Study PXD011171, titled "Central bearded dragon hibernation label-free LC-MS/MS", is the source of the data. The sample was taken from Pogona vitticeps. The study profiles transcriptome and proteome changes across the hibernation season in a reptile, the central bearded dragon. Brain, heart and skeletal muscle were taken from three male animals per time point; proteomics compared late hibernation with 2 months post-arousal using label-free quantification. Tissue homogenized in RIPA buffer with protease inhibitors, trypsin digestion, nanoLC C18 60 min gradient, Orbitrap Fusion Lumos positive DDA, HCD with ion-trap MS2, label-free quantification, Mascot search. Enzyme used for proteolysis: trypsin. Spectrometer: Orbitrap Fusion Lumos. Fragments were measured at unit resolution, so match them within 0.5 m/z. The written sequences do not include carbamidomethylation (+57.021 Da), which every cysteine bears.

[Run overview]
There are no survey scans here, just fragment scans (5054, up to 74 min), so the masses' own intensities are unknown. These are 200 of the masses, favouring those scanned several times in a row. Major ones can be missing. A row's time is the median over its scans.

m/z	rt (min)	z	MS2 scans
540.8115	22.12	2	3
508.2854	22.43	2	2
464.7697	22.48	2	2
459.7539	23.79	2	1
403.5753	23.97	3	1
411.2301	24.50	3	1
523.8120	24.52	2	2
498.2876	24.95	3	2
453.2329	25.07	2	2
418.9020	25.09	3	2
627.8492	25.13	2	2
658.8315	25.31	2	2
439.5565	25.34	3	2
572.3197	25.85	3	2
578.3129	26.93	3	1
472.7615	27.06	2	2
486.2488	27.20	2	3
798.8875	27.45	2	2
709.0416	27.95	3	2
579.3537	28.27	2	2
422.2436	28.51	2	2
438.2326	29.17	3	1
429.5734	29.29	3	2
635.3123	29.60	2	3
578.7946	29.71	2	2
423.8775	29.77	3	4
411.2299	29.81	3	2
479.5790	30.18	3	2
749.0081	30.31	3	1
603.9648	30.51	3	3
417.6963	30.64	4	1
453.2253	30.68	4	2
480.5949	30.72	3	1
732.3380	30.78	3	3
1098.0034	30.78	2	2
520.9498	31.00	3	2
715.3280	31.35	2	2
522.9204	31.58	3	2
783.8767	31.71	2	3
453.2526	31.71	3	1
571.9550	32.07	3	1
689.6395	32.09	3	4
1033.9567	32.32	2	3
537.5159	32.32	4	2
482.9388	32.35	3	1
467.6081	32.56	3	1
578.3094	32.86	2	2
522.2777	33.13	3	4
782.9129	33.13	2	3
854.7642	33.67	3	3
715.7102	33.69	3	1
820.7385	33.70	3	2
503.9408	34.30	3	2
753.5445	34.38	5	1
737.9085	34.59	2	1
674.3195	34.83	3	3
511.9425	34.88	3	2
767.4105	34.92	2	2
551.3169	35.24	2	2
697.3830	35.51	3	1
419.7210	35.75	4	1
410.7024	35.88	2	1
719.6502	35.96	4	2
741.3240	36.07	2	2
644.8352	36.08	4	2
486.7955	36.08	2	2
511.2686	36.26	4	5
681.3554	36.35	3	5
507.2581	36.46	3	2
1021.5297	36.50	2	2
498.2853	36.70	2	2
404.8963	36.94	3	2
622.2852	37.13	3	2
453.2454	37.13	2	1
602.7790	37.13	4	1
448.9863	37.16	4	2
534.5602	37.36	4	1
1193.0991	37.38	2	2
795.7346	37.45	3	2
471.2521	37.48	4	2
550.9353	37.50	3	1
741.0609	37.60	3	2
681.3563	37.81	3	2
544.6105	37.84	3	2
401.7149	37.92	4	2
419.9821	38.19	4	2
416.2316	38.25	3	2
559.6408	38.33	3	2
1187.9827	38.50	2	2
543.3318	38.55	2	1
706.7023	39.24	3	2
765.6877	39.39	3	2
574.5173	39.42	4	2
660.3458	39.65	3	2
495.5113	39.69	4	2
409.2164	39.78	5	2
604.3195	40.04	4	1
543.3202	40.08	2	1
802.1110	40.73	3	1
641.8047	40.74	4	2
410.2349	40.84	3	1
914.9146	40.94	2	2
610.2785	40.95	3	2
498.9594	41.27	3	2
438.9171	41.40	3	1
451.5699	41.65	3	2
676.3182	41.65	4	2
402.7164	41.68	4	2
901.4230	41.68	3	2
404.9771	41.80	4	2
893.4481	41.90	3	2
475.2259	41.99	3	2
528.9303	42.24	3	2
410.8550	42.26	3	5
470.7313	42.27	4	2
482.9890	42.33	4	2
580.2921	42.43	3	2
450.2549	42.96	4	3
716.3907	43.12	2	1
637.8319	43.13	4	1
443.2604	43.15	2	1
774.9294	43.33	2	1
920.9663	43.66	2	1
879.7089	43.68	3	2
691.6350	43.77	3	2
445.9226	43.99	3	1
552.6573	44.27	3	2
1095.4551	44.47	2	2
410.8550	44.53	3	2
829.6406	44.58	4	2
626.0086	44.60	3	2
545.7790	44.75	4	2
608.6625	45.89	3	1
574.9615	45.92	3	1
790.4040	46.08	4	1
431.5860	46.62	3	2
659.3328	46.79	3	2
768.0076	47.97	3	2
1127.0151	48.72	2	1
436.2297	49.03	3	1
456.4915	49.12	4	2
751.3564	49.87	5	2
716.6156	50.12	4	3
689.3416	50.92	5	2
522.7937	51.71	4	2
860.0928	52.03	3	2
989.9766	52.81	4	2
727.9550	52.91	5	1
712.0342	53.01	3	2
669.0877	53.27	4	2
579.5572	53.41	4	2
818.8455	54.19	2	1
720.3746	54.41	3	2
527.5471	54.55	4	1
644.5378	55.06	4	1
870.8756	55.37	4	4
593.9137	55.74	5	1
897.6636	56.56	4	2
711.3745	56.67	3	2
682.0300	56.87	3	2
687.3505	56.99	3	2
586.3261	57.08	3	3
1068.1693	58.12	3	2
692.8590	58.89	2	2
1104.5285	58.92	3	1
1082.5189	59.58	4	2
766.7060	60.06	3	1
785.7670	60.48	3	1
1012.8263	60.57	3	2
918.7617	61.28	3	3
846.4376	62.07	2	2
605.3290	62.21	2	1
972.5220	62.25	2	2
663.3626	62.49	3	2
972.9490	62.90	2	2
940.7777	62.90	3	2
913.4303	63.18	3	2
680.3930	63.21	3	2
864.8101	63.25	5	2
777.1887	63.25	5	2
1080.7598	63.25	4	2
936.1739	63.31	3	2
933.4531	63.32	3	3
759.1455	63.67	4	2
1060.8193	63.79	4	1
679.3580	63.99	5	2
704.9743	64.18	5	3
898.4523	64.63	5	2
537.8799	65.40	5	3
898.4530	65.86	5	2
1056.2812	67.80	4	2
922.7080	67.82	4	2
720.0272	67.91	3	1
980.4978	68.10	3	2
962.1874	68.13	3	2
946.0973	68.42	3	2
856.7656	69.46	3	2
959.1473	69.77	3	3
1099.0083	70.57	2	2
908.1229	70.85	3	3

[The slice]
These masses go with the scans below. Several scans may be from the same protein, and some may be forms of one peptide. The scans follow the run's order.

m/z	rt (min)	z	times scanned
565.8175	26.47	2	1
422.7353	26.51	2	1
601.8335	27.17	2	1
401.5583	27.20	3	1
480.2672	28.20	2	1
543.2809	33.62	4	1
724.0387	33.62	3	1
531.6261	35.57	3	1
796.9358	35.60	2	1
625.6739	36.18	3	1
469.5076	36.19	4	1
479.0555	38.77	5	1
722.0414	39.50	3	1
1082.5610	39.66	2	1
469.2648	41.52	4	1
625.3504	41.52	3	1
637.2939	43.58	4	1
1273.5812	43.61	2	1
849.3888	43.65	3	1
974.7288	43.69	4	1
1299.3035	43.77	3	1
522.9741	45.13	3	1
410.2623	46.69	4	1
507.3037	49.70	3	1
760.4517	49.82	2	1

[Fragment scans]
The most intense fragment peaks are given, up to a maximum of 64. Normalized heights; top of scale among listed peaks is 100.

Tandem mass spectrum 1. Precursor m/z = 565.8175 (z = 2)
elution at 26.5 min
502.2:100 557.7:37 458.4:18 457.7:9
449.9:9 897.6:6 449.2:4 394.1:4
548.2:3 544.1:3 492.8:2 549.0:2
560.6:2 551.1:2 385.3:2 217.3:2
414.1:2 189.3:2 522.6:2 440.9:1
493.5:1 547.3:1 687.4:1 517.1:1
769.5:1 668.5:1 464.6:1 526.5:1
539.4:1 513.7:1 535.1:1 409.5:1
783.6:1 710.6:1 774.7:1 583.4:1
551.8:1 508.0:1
Candidate peptides: {"SEPIRSRTGK": 0.95}
Interpreted peaks: 457.7 = y8^2, 492.8 = b9^2, 548.2 = y5, 557.7 = parent-NH3^2, 897.6 = y8-NH3

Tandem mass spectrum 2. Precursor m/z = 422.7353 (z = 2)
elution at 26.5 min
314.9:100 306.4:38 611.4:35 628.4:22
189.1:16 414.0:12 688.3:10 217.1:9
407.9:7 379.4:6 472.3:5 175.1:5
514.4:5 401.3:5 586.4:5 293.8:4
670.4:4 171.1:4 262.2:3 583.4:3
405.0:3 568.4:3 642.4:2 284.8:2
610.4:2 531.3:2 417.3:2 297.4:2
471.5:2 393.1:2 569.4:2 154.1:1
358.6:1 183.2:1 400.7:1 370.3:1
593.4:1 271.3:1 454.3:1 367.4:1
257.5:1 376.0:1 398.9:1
Candidate peptides: {"SEPIRSR": 0.75}
Interpreted peaks: 175.1 = y1, 189.1 = a2, 217.1 = b2, 262.2 = y2, 314.9 = y5^2, 379.4 = y6^2, 401.3 = y3-NH3, 414.0 = parent-H2O^2, 514.4 = y4-NH3, 583.4 = b5, 610.4 = y5-H2O, 611.4 = y5-NH3, 628.4 = y5, 642.4 = a6, 670.4 = b6

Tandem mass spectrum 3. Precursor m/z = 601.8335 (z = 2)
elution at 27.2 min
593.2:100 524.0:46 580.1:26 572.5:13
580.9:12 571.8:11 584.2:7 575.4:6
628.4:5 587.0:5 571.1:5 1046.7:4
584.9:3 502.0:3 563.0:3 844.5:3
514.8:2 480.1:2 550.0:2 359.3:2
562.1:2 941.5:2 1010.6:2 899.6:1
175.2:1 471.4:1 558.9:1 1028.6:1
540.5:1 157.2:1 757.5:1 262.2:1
Candidate peptides: {"TTRSEPIRSR": 0.99}
Interpreted peaks: 157.2 = y1-H2O, 262.2 = y2, 359.3 = b3, 514.8 = b9^2, 575.4 = b5, 593.2 = parent-H2O^2, 628.4 = y5, 844.5 = y7, 941.5 = b8, 1010.6 = b9-H2O, 1028.6 = b9

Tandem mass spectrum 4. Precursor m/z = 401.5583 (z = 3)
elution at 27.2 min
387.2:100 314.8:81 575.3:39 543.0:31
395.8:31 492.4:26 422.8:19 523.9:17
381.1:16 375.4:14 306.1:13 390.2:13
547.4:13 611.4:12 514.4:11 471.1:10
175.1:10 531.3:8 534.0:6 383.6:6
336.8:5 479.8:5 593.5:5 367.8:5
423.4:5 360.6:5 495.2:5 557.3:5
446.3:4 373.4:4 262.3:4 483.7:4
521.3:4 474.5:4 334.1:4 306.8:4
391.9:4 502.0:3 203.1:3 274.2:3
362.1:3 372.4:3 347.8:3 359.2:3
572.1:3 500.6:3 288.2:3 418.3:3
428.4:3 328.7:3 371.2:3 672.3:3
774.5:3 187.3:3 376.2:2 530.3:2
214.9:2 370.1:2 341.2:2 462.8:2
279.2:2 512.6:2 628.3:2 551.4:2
The same neutral mass as scan 3, at another charge and at about the same time. Recurring here: that scan's b3, b5, y2 and y5.
Candidate peptides: {"TTRSEPIRSR": 0.99}
Interpreted peaks: 175.1 = y1, 203.1 = b2, 262.3 = y2, 306.1 = y5-H2O^2 or y5-NH3^2, 314.8 = y5^2, 359.2 = b3, 395.8 = parent-H2O^3, 422.8 = y7^2, 446.3 = b4, 471.1 = b8^2, 514.4 = y4-NH3, 531.3 = y4, 575.3 = b5, 611.4 = y5-NH3, 628.3 = y5, 672.3 = b6

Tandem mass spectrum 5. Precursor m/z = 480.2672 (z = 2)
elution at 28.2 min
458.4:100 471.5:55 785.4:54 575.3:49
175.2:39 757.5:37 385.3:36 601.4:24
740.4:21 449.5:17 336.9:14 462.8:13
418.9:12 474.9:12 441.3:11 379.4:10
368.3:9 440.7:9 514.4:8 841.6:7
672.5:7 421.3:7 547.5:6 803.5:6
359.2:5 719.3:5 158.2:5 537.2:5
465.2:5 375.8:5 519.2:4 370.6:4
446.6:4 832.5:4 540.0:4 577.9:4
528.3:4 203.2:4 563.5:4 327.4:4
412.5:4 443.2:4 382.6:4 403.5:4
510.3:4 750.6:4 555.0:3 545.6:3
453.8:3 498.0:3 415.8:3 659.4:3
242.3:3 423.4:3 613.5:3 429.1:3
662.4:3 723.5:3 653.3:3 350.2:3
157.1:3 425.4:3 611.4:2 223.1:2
Compared with scan 3, the neutral mass is about 243.13 Da lighter. The peaks in common include scan 3's b3 and b5. Moved by the same mass: scan 3's b9 to 785.4 (b7 here), y5 to 385.3 (y3 here), y7 to 601.4 (y5 here).
Candidate peptides: {"TTRSEPIR": 0.99}
Interpreted peaks: 157.1 = y1-H2O, 158.2 = y1-NH3, 175.2 = y1 or a2, 203.2 = b2, 336.9 = b6^2, 359.2 = b3, 368.3 = y3-NH3, 379.4 = y6^2, 385.3 = y3, 471.5 = parent-H2O^2, 514.4 = y4, 575.3 = b5, 601.4 = y5, 672.5 = b6, 740.4 = y6-NH3, 757.5 = y6, 785.4 = b7, 841.6 = y7-NH3

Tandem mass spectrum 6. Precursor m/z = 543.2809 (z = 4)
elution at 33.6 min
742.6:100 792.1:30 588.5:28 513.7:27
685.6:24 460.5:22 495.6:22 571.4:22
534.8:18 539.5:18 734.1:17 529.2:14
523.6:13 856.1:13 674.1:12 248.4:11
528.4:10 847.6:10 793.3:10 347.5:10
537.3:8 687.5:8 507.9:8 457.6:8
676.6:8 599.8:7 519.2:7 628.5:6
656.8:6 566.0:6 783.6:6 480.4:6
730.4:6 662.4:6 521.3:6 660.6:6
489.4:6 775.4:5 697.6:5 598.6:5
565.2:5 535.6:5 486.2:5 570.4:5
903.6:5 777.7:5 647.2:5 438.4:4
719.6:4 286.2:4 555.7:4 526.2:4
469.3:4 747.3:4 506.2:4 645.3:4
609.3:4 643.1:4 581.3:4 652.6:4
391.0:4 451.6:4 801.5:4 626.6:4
Candidate peptides: {"CGSKDNIKHSAGGGNVQIVTK": 0.99}
Interpreted peaks: 248.4 = y2, 347.5 = y3, 460.5 = y4, 495.6 = b15^3, 513.7 = y11-H2O^2, 566.0 = y12^2, 571.4 = b17^3 or y5-NH3, 588.5 = y5, 628.5 = b12^2, 662.4 = b6, 685.6 = b14^2, 687.5 = y6, 742.6 = b15^2, 775.4 = b7, 792.1 = b16^2, 856.1 = b17^2, 903.6 = b8

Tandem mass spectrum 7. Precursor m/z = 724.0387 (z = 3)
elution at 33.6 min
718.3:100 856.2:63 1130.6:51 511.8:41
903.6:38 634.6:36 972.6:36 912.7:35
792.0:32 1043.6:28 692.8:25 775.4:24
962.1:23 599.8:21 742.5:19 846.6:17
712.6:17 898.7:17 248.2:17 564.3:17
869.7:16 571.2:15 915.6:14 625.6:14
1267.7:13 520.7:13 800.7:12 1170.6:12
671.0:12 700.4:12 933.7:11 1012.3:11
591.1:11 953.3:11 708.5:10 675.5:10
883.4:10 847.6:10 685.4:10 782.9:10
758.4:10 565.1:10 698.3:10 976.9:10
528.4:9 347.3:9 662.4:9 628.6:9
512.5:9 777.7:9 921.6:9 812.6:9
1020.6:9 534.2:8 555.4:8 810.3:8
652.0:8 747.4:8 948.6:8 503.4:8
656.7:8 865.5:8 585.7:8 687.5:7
Same neutral mass as scan 6, at another charge and at about the same time. Recurring here: scan 6's b12^2, b14^2, b15^2, b16^2, b17^2, y2, y3 and y6.
Candidate peptides: {"CGSKDNIKHSAGGGNVQIVTK": 0.99}
Interpreted peaks: 248.2 = y2, 347.3 = y3, 520.7 = b9^2, 555.4 = b10-H2O^2, 564.3 = b10^2, 599.8 = b11^2, 628.6 = b12^2, 634.6 = y13^2, 652.0 = y19^3, 656.7 = b13^2, 662.4 = b6, 671.0 = y20^3, 685.4 = b14^2, 687.5 = y6, 698.3 = y14^2, 718.3 = parent-H2O^3, 742.5 = b15^2, 747.4 = a7, 758.4 = b7-NH3, 775.4 = b7, 782.9 = b16-H2O^2, 792.0 = b16^2, 856.2 = b17^2, 869.7 = y17^2, 903.6 = b8 or b18-H2O^2, 912.7 = b18^2, 915.6 = y9, 933.7 = y18^2, 962.1 = b19^2, 972.6 = y10, 976.9 = y19^2, 1043.6 = y11, 1130.6 = y12, 1267.7 = y13

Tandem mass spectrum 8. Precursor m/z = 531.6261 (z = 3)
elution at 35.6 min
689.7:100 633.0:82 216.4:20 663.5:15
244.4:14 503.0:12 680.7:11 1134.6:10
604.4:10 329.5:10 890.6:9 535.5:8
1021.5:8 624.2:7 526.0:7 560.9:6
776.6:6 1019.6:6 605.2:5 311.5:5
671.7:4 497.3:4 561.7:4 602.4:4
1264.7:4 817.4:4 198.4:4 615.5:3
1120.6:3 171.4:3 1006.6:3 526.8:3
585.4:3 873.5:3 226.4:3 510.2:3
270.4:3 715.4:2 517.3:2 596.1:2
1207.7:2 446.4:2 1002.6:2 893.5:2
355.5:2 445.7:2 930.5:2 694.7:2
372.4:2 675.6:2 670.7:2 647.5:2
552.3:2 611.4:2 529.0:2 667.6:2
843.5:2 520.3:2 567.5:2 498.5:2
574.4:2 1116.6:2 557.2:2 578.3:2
Candidate peptides: {"SKIGSTENIKYQPK": 0.99}
Interpreted peaks: 216.4 = b2, 244.4 = y2, 329.5 = b3, 372.4 = y3, 503.0 = y13^3, 517.3 = y4-H2O, 535.5 = y4, 560.9 = y9^2, 574.4 = b6, 604.4 = y10^2, 633.0 = y11^2, 663.5 = y5, 680.7 = y12-H2O^2, 689.7 = y12^2, 776.6 = y6, 817.4 = b8, 890.6 = y7, 930.5 = b9, 1019.6 = y8, 1120.6 = y9, 1207.7 = y10, 1264.7 = y11

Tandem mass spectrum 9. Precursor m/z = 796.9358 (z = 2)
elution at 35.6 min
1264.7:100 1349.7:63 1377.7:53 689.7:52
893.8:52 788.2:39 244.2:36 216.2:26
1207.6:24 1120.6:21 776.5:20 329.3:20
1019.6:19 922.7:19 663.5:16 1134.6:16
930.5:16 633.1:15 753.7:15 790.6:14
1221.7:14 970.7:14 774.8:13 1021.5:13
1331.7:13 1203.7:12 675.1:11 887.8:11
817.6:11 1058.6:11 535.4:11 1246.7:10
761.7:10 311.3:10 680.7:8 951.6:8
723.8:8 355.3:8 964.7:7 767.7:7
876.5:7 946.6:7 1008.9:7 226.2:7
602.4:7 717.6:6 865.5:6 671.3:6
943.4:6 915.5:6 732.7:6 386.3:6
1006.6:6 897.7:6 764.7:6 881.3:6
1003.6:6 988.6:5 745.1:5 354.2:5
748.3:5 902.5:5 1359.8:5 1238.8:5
Same neutral mass as scan 8, at another charge and at about the same time. The peaks in common include scan 8's y5, y6, y8, y9, y10, y11, y11^2 and y12^2.
Candidate peptides: {"SKIGSTENIKYQPK": 0.99}
Interpreted peaks: 216.2 = b2, 226.2 = y2-H2O, 244.2 = y2, 311.3 = b3-H2O, 329.3 = b3, 354.2 = y3-H2O, 355.3 = y3-NH3, 386.3 = b4, 535.4 = y4, 633.1 = y11^2, 663.5 = y5, 689.7 = y12^2, 753.7 = y13^2, 776.5 = y6, 788.2 = parent-H2O^2, 817.6 = b8, 902.5 = a9, 930.5 = b9, 1019.6 = y8, 1058.6 = b10, 1120.6 = y9, 1203.7 = b11-H2O, 1207.6 = y10, 1221.7 = b11, 1246.7 = y11-H2O, 1264.7 = y11, 1331.7 = b12-H2O, 1349.7 = b12, 1359.8 = y12-H2O, 1377.7 = y12

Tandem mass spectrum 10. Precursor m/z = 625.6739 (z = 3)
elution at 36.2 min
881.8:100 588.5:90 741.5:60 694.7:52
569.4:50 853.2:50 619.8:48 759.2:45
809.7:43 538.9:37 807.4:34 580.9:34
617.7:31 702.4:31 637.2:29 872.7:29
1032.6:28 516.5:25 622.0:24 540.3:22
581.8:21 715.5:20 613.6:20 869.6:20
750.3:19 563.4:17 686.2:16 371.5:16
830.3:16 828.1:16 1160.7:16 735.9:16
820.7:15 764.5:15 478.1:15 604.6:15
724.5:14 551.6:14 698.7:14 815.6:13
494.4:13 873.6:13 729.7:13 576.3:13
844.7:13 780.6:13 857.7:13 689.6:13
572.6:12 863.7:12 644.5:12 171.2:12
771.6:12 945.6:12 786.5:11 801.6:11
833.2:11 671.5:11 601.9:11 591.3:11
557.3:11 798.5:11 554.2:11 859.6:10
Candidate peptides: {"IGSTENIKYQPKGGQVR": 0.99}
Interpreted peaks: 171.2 = b2, 371.5 = y7^2, 540.3 = y14^3, 569.4 = y15^3, 580.9 = y10^2, 588.5 = y16^3, 619.8 = parent-H2O^3, 644.5 = y6, 671.5 = b12-H2O^2, 694.7 = y12^2, 715.5 = b7, 724.5 = y7-NH3, 741.5 = y7, 759.2 = y13^2, 801.6 = b15^2, 809.7 = y14^2, 853.2 = y15^2, 869.6 = y8, 872.7 = y16-H2O^2, 881.8 = y16^2, 1032.6 = y9, 1160.7 = y10

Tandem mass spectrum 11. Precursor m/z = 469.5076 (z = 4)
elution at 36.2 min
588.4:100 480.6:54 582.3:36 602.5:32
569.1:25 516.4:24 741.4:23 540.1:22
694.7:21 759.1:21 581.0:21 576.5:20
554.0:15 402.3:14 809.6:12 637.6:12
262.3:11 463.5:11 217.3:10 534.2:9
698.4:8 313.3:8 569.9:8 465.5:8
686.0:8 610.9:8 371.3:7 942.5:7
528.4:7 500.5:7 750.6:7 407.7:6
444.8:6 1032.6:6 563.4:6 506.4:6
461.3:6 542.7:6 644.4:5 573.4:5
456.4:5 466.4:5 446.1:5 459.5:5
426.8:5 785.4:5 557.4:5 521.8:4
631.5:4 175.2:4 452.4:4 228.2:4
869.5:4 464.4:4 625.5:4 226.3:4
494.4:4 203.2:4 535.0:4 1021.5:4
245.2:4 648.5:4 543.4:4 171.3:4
Same neutral mass as scan 10, at another charge and at about the same time. Shared peaks include scan 10's y9, y10^2, y12^2, y13^2, y14^2, y14^3, y15^3 and y16^3.
Candidate peptides: {"IGSTENIKYQPKGGQVR": 0.99}
Interpreted peaks: 171.3 = b2, 175.2 = y1, 402.3 = y3, 459.5 = y4, 463.5 = y12^3, 516.4 = y5, 540.1 = y14^3, 569.1 = y15^3, 581.0 = y10^2, 588.4 = y16^3, 602.5 = b6, 637.6 = y11^2, 644.4 = y6, 694.7 = y12^2, 698.4 = b7-NH3, 741.4 = y7, 759.1 = y13^2, 809.6 = y14^2, 869.5 = y8, 1032.6 = y9

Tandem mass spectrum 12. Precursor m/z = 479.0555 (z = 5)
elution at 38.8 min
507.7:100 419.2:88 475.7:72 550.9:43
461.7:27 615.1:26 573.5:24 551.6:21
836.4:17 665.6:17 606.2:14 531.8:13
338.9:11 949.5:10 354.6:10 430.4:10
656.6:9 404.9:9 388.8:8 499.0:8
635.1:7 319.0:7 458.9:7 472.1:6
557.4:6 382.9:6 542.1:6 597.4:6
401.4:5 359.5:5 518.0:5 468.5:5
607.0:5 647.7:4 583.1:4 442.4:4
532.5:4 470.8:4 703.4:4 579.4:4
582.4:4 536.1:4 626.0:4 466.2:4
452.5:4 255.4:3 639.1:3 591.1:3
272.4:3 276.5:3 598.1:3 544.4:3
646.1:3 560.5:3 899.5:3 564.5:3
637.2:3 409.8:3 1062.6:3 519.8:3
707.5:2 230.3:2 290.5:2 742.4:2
Candidate peptides: {"ARVDHGAEIITQSPGRSSVASPR": 0.99}
Interpreted peaks: 354.6 = b7^2, 388.8 = b11^3, 419.2 = b8^2, 430.4 = y4 or y8^2, 442.4 = b4, 507.7 = y10^2, 531.8 = b10^2, 550.9 = y11^2, 573.5 = b11-H2O^2, 579.4 = b5, 582.4 = b11^2, 606.2 = y12-H2O^2 or y12-NH3^2, 615.1 = y12^2, 656.6 = y13-H2O^2, 665.6 = y13^2, 703.4 = y7, 836.4 = b8, 899.5 = y9-NH3, 949.5 = b9, 1062.6 = b10

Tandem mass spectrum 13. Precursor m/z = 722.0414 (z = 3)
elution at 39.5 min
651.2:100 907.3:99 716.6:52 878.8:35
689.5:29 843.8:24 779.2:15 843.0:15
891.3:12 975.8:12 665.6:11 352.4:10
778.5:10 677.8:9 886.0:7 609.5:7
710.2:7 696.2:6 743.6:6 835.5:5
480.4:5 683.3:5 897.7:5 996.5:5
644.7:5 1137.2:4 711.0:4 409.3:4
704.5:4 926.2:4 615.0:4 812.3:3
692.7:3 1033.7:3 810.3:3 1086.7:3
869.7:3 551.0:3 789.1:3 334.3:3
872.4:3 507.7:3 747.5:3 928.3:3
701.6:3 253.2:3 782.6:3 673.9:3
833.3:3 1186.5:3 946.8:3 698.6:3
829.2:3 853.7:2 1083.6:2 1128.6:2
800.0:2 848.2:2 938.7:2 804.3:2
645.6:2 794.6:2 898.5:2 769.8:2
Relative to scan 12, the neutral mass is about 227.14 Da lighter. Recurring here: scan 12's y10^2, y11^2, y12^2 and y13^2. Moved by the same mass: that scan's b5 to 352.4 (b3 here), b8 to 609.5 (b6 here), b10 to 835.5 (b8 here).
Candidate peptides: {"VDHGAEIITQSPGRSSVASPR": 0.99}
Interpreted peaks: 334.3 = b3-H2O, 352.4 = b3, 409.3 = b4, 480.4 = b5, 507.7 = y10^2, 551.0 = y11^2, 609.5 = b6, 615.0 = y12^2, 665.6 = y13^2, 689.5 = y20^3, 704.5 = b7-H2O, 778.5 = y15^2, 835.5 = b8, 843.0 = y16^2, 878.8 = y17^2, 907.3 = y18^2, 975.8 = y19^2

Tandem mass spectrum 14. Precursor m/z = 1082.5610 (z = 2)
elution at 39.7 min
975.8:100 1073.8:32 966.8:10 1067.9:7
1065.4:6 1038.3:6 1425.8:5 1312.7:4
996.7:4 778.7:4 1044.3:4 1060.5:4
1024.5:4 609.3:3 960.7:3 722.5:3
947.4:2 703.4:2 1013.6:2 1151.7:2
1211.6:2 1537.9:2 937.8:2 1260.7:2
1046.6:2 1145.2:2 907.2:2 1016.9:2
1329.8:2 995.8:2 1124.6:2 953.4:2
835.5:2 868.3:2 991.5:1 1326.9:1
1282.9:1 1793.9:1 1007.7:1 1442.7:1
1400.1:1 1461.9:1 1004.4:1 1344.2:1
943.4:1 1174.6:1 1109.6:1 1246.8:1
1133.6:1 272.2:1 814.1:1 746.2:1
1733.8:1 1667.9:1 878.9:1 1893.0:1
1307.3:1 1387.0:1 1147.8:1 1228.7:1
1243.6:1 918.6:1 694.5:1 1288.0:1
The same neutral mass as scan 13, at another charge and at about the same time. Recurring here: scan 13's b6, y15^2 and y19^2.
Candidate peptides: {"VDHGAEIITQSPGRSSVASPR": 0.99}
Interpreted peaks: 609.3 = b6, 703.4 = y7, 722.5 = b7, 778.7 = y15^2, 966.8 = y19-H2O^2, 975.8 = y19^2, 996.7 = y10-NH3, 1013.6 = y10, 1073.8 = parent-H2O^2, 1151.7 = b11, 1211.6 = y12-NH3, 1312.7 = y13-NH3, 1425.8 = y14-NH3, 1537.9 = y15-H2O, 1893.0 = b19

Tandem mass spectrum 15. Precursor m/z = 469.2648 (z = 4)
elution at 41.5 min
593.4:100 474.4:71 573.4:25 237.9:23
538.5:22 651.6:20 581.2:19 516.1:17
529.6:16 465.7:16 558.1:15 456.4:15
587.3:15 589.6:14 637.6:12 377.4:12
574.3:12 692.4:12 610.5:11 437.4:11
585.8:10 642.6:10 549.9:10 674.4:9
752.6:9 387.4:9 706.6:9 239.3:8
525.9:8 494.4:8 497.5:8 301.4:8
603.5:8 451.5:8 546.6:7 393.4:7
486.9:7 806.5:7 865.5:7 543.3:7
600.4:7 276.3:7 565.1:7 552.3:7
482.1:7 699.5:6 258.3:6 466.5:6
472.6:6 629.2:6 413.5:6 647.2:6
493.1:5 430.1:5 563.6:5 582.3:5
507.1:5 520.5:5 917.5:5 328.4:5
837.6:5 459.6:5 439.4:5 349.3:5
Candidate peptides: {"TPHTPGTPKSAILVPTEK": 0.99}
Interpreted peaks: 237.9 = y4^2, 258.3 = y2-H2O, 276.3 = y2, 377.4 = y3, 437.4 = b4, 456.4 = y4-H2O, 459.6 = b9^2, 474.4 = y4, 529.6 = b11-H2O^2, 538.5 = b11^2, 573.4 = y5, 574.3 = y5+i, 642.6 = y12^2 or b13-H2O^2, 651.6 = b13^2, 674.4 = b7-H2O, 692.4 = b7, 917.5 = b9

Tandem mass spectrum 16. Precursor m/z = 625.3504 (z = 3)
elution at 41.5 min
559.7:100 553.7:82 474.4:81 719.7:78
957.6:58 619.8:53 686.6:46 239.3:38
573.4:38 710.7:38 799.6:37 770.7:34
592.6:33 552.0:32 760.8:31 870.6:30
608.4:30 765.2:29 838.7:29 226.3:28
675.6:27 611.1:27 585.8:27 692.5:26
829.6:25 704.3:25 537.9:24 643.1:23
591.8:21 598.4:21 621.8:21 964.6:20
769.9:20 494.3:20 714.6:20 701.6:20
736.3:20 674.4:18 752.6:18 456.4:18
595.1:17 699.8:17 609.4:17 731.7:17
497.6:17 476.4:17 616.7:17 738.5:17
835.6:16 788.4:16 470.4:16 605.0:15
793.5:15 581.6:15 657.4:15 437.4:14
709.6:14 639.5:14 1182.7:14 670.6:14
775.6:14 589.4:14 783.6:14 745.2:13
The same neutral mass as scan 15, in a different charge state and at about the same time. Shared peaks include that scan's b4, b7, y4 and y5.
Candidate peptides: {"TPHTPGTPKSAILVPTEK": 0.99}
Interpreted peaks: 437.4 = b4, 456.4 = y4-H2O, 474.4 = y4, 559.7 = y16^3, 573.4 = y5, 591.8 = y11^2 or y17^3, 595.1 = b12^2, 619.8 = parent-H2O^3, 674.4 = b7-H2O, 686.6 = y6, 692.5 = b7, 710.7 = y14-H2O^2, 719.7 = y14^2, 799.6 = y7, 838.7 = y16^2, 870.6 = y8, 957.6 = y9, 1182.7 = y11

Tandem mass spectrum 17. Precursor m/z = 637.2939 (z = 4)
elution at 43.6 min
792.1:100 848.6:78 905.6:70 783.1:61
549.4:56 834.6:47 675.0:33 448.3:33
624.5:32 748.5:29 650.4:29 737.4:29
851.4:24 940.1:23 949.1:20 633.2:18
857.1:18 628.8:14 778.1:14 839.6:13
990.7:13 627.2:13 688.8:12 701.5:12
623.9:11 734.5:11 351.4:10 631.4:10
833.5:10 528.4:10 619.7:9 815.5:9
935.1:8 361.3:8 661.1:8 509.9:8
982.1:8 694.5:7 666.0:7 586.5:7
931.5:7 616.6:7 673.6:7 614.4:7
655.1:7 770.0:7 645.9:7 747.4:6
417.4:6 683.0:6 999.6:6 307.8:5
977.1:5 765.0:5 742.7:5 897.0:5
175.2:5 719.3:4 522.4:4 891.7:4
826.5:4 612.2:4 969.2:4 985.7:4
Candidate peptides: {"GMSADRERDENSFSLNSTTSSVR": 0.99}
Interpreted peaks: 175.2 = y1, 361.3 = y3, 448.3 = y4, 509.9 = b9^2, 528.4 = b14^3, 549.4 = y5, 631.4 = b11^2, 650.4 = y6, 675.0 = b12^2, 737.4 = y7, 747.4 = b7, 748.5 = b13^2, 765.0 = y14^2, 783.1 = b14-H2O^2, 792.1 = b14^2, 833.5 = y8-H2O, 839.6 = b15-H2O^2, 848.6 = b15^2, 851.4 = y8, 905.6 = b16^2, 940.1 = b17-H2O^2, 949.1 = b17^2, 990.7 = b18-H2O^2, 999.6 = b18^2

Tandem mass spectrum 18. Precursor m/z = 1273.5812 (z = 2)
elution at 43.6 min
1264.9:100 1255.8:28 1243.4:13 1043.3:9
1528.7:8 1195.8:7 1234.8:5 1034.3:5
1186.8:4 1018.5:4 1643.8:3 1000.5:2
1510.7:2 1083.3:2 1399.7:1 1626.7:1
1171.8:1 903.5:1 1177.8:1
Candidate peptides: {"GMSADRERDENSFSLNSTTSSVR": 0.60}
Interpreted peaks: 903.5 = b8, 1000.5 = b9-H2O, 1018.5 = b9, 1034.3 = y18-H2O^2, 1043.3 = y18^2, 1186.8 = b22^2, 1243.4 = b11-H2O, 1264.9 = parent-H2O^2, 1399.7 = y13, 1528.7 = y14, 1626.7 = y15-NH3, 1643.8 = y15

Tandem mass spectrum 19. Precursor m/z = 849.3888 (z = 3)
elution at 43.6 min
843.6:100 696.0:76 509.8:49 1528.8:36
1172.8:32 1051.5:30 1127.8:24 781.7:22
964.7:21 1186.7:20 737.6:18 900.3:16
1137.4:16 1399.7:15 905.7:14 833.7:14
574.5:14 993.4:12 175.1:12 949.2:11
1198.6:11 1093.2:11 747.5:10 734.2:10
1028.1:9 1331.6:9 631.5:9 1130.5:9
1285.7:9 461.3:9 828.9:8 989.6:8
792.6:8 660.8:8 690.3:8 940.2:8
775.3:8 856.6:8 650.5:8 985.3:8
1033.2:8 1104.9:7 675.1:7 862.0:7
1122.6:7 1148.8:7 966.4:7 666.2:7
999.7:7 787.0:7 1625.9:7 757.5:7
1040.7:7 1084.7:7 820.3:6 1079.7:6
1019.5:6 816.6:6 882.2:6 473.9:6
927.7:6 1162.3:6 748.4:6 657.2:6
The same neutral mass as scan 17, in a different charge state and at about the same time. Recurring here: that scan's b11^2, b12^2, b16^2, b17^2, b18^2, y1, y6 and y7.
Candidate peptides: {"GMSADRERDENSFSLNSTTSSVR": 0.99}
Interpreted peaks: 175.1 = y1, 509.8 = b9^2, 574.5 = b10^2, 631.5 = b11^2, 650.5 = y6, 675.1 = b12^2, 696.0 = y18^3, 734.2 = y19^3, 737.6 = y7, 747.5 = b7, 787.0 = y21^3, 843.6 = parent-H2O^3, 900.3 = y16^2, 905.7 = b16^2, 949.2 = b17^2, 964.7 = y9, 999.7 = b18^2, 1051.5 = y10, 1084.7 = b20-H2O^2, 1130.5 = b10-NH3, 1137.4 = b21^2, 1186.7 = b22^2, 1198.6 = y11, 1285.7 = y12, 1399.7 = y13, 1528.8 = y14

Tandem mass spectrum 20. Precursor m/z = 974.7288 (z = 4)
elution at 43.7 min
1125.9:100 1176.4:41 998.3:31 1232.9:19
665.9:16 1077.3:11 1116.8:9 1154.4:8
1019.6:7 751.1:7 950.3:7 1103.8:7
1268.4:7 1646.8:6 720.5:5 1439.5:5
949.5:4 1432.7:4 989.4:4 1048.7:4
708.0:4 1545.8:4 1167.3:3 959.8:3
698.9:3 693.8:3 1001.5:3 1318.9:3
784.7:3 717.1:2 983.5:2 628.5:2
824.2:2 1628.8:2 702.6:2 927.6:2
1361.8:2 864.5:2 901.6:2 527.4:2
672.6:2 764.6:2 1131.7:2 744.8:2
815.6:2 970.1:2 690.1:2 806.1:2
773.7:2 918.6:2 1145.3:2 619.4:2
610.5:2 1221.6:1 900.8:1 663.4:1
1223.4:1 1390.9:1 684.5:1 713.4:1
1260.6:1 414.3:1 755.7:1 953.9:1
Candidate peptides: {"TGKSGTSTPTTPGSTAITPGTPPSYSSRTPGTPGTPSYSR": 0.90}
Interpreted peaks: 717.1 = b16^2, 720.5 = b8, 949.5 = y18^2, 998.3 = y19^2, 1001.5 = b11-H2O, 1019.6 = b11, 1077.3 = y21^2, 1125.9 = y22^2, 1176.4 = y23^2, 1232.9 = y24^2, 1268.4 = y25^2, 1318.9 = y26^2, 1361.8 = b15, 1432.7 = b16, 1439.5 = y29^2, 1545.8 = b17, 1628.8 = b18-H2O, 1646.8 = b18

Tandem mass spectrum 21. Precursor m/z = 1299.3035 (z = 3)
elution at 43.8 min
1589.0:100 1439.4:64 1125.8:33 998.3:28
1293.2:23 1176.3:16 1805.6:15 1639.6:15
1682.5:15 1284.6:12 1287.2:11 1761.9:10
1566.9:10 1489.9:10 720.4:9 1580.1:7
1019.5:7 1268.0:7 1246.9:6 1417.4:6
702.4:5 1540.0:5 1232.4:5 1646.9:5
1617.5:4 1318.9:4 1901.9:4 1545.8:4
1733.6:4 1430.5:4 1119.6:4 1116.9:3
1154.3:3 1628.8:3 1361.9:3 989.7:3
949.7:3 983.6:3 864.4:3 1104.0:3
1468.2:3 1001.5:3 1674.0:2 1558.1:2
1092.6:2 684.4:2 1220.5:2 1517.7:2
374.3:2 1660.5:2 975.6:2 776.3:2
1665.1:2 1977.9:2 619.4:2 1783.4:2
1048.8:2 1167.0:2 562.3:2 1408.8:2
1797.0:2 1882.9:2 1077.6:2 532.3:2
The same neutral mass as scan 20, in a different charge state and at about the same time. The peaks in common include scan 20's b17, b18, y18^2, y19^2, y22^2, y23^2, y26^2 and y29^2.
Candidate peptides: {"TGKSGTSTPTTPGSTAITPGTPPSYSSRTPGTPGTPSYSR": 0.99}
Interpreted peaks: 374.3 = b4, 532.3 = b6, 619.4 = b7, 702.4 = b8-H2O, 720.4 = b8, 864.4 = y8, 949.7 = y18^2, 998.3 = y19^2, 1001.5 = b11-H2O, 1019.5 = b11, 1119.6 = y11, 1125.8 = y22^2, 1176.3 = y23^2, 1220.5 = y12, 1246.9 = y38^3, 1293.2 = parent-H2O^3, 1318.9 = y26^2, 1439.4 = y29^2, 1489.9 = y30^2, 1545.8 = b17, 1589.0 = y32^2, 1628.8 = b18-H2O, 1639.6 = y33^2, 1646.9 = b18, 1674.0 = y34-H2O^2, 1682.5 = y34^2, 1733.6 = y35^2, 1761.9 = y36^2, 1805.6 = y37^2, 1901.9 = b21

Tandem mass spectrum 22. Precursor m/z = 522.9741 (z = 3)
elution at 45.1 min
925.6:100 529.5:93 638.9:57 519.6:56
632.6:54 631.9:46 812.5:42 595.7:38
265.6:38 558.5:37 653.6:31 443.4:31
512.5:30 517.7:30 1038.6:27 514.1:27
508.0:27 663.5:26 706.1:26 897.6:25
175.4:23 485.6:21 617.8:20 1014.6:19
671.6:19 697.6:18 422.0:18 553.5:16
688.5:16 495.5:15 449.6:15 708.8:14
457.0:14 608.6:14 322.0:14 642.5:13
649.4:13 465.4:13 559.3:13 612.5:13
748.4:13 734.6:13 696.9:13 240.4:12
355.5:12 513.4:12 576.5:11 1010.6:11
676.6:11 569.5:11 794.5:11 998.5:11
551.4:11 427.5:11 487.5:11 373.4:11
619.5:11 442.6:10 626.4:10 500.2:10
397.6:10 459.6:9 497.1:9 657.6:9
Candidate peptides: {"SSLPRPSSIIPTRR": 0.99}
Interpreted peaks: 175.4 = y1 or b2, 265.6 = y4^2, 322.0 = y5^2, 422.0 = y7^2, 514.1 = y9^2, 529.5 = y4, 642.5 = y5, 696.9 = b13^2 or y12^2, 812.5 = b8, 925.6 = b9, 1038.6 = b10

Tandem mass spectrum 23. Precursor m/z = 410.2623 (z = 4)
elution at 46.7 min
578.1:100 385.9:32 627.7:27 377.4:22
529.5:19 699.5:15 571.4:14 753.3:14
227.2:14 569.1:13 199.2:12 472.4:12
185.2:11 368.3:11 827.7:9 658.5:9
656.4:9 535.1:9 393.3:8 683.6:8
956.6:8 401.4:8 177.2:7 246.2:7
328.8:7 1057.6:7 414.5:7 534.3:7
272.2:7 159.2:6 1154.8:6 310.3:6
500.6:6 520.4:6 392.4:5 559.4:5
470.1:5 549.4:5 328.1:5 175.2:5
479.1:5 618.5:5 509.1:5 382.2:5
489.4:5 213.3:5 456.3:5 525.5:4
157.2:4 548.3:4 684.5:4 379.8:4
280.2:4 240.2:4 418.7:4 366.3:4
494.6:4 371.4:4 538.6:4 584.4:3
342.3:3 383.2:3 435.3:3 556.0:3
Candidate peptides: {"SAILVPTEKKVAIIR": 0.99}
Interpreted peaks: 157.2 = y1-H2O, 159.2 = b2, 175.2 = y1, 272.2 = b3, 368.3 = b4-NH3, 385.9 = y10^3, 401.4 = y3, 414.5 = y7^2, 472.4 = y4, 479.1 = y8^2, 529.5 = y9^2, 534.3 = b10^2, 569.1 = y10-H2O^2, 571.4 = y5, 578.1 = y10^2, 627.7 = y11^2, 699.5 = y6, 827.7 = y7, 956.6 = y8, 1057.6 = y9, 1154.8 = y10

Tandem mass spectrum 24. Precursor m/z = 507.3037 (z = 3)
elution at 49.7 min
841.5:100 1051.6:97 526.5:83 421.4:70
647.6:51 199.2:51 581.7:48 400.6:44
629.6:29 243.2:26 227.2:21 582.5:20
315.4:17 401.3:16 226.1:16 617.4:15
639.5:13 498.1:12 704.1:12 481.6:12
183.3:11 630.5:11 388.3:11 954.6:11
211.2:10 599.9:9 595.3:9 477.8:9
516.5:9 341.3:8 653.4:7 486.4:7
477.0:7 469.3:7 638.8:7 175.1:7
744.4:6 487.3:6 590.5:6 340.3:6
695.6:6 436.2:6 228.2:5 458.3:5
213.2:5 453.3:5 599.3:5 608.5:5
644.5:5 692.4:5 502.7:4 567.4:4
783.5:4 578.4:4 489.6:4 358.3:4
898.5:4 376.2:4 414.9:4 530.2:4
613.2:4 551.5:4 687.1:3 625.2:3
Candidate peptides: {"LINQPLPDLKNVR": 0.99}
Interpreted peaks: 175.1 = y1, 199.2 = a2, 227.2 = b2, 315.4 = y5^2, 340.3 = b6^2, 341.3 = b3, 388.3 = y3, 421.4 = y7^2, 477.8 = y8^2, 516.5 = y4, 526.5 = y9^2, 590.5 = y10^2, 629.6 = y5, 630.5 = y5+i, 647.6 = y11^2, 704.1 = y12^2, 744.4 = y6, 841.5 = y7, 954.6 = y8, 1051.6 = y9

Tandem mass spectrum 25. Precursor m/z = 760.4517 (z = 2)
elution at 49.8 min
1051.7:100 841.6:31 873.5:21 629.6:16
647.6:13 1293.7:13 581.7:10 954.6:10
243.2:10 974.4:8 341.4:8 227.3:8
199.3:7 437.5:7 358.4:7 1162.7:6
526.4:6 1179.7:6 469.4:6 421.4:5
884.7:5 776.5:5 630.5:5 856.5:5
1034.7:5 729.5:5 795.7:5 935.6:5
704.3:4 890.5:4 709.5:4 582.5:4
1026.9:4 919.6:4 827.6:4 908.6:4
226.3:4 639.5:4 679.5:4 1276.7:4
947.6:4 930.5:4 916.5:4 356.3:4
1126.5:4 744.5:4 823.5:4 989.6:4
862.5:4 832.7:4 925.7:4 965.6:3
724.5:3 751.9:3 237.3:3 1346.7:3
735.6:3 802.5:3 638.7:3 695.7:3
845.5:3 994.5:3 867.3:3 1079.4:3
Same neutral mass as scan 24, at another charge and at about the same time. The peaks in common include that scan's y5, y6, y7, y7^2, y8, y9, y9^2 and y11^2.
Candidate peptides: {"LINQPLPDLKNVR": 0.99}
Interpreted peaks: 199.3 = a2, 227.3 = b2, 341.4 = b3, 421.4 = y7^2, 469.4 = b4, 526.4 = y9^2, 629.6 = y5, 630.5 = y5+i, 647.6 = y11^2, 679.5 = b6, 744.5 = y6, 776.5 = b7, 823.5 = y7-H2O, 841.6 = y7, 873.5 = b8-H2O, 954.6 = y8, 1034.7 = y9-NH3, 1051.7 = y9, 1162.7 = y10-NH3, 1179.7 = y10, 1293.7 = y11

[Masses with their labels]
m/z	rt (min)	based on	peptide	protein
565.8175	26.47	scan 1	SEPIRSRTGK	MAP2
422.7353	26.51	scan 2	SEPIRSR (uncertain)	MAP2, if the peptide is right
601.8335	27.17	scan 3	TTRSEPIRSR	MAP2
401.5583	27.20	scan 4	TTRSEPIRSR	MAP2
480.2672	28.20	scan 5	TTRSEPIR	MAP2
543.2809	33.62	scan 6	CGSKDNIKHSAGGGNVQIVTK	MAP2
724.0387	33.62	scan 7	CGSKDNIKHSAGGGNVQIVTK	MAP2
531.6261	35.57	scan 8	SKIGSTENIKYQPK	MAP2
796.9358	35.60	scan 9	SKIGSTENIKYQPK	MAP2
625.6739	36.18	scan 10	IGSTENIKYQPKGGQVR	MAP2
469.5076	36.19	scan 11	IGSTENIKYQPKGGQVR	MAP2
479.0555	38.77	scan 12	ARVDHGAEIITQSPGRSSVASPR	MAP2
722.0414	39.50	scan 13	VDHGAEIITQSPGRSSVASPR	MAP2
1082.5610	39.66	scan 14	VDHGAEIITQSPGRSSVASPR	MAP2
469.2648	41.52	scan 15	TPHTPGTPKSAILVPTEK	MAP2
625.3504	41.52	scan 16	TPHTPGTPKSAILVPTEK	MAP2
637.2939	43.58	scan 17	GMSADRERDENSFSLNSTTSSVR	MAP2
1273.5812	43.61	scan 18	GMSADRERDENSFSLNSTTSSVR (uncertain)	MAP2, if the peptide is right
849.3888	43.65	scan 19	GMSADRERDENSFSLNSTTSSVR	MAP2
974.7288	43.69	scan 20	TGKSGTSTPTTPGSTAITPGTPPSYSSRTPGTPGTPSYSR	MAP2
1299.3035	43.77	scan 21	TGKSGTSTPTTPGSTAITPGTPPSYSSRTPGTPGTPSYSR	MAP2
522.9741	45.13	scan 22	SSLPRPSSIIPTRR	MAP2
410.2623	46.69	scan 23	SAILVPTEKKVAIIR	MAP2
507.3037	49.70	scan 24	LINQPLPDLKNVR	MAP2
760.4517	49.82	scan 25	LINQPLPDLKNVR	MAP2

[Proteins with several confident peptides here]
- Scans 1, 3, 4, 5, 6, 7, 8, 9, 10, 11, 12, 13, 14, 15, 16, 17, 19, 20, 21, 22, 23, 24 and 25: 14 peptides of Microtubule-associated protein (MAP2, A0A6J0SJ26). These scans cover residues 1661-1697, 1699-1772, 1786-1817, 1832-1852 and 1925-1947 of its 1982 residues. Scans 2 and 18 may belong here too.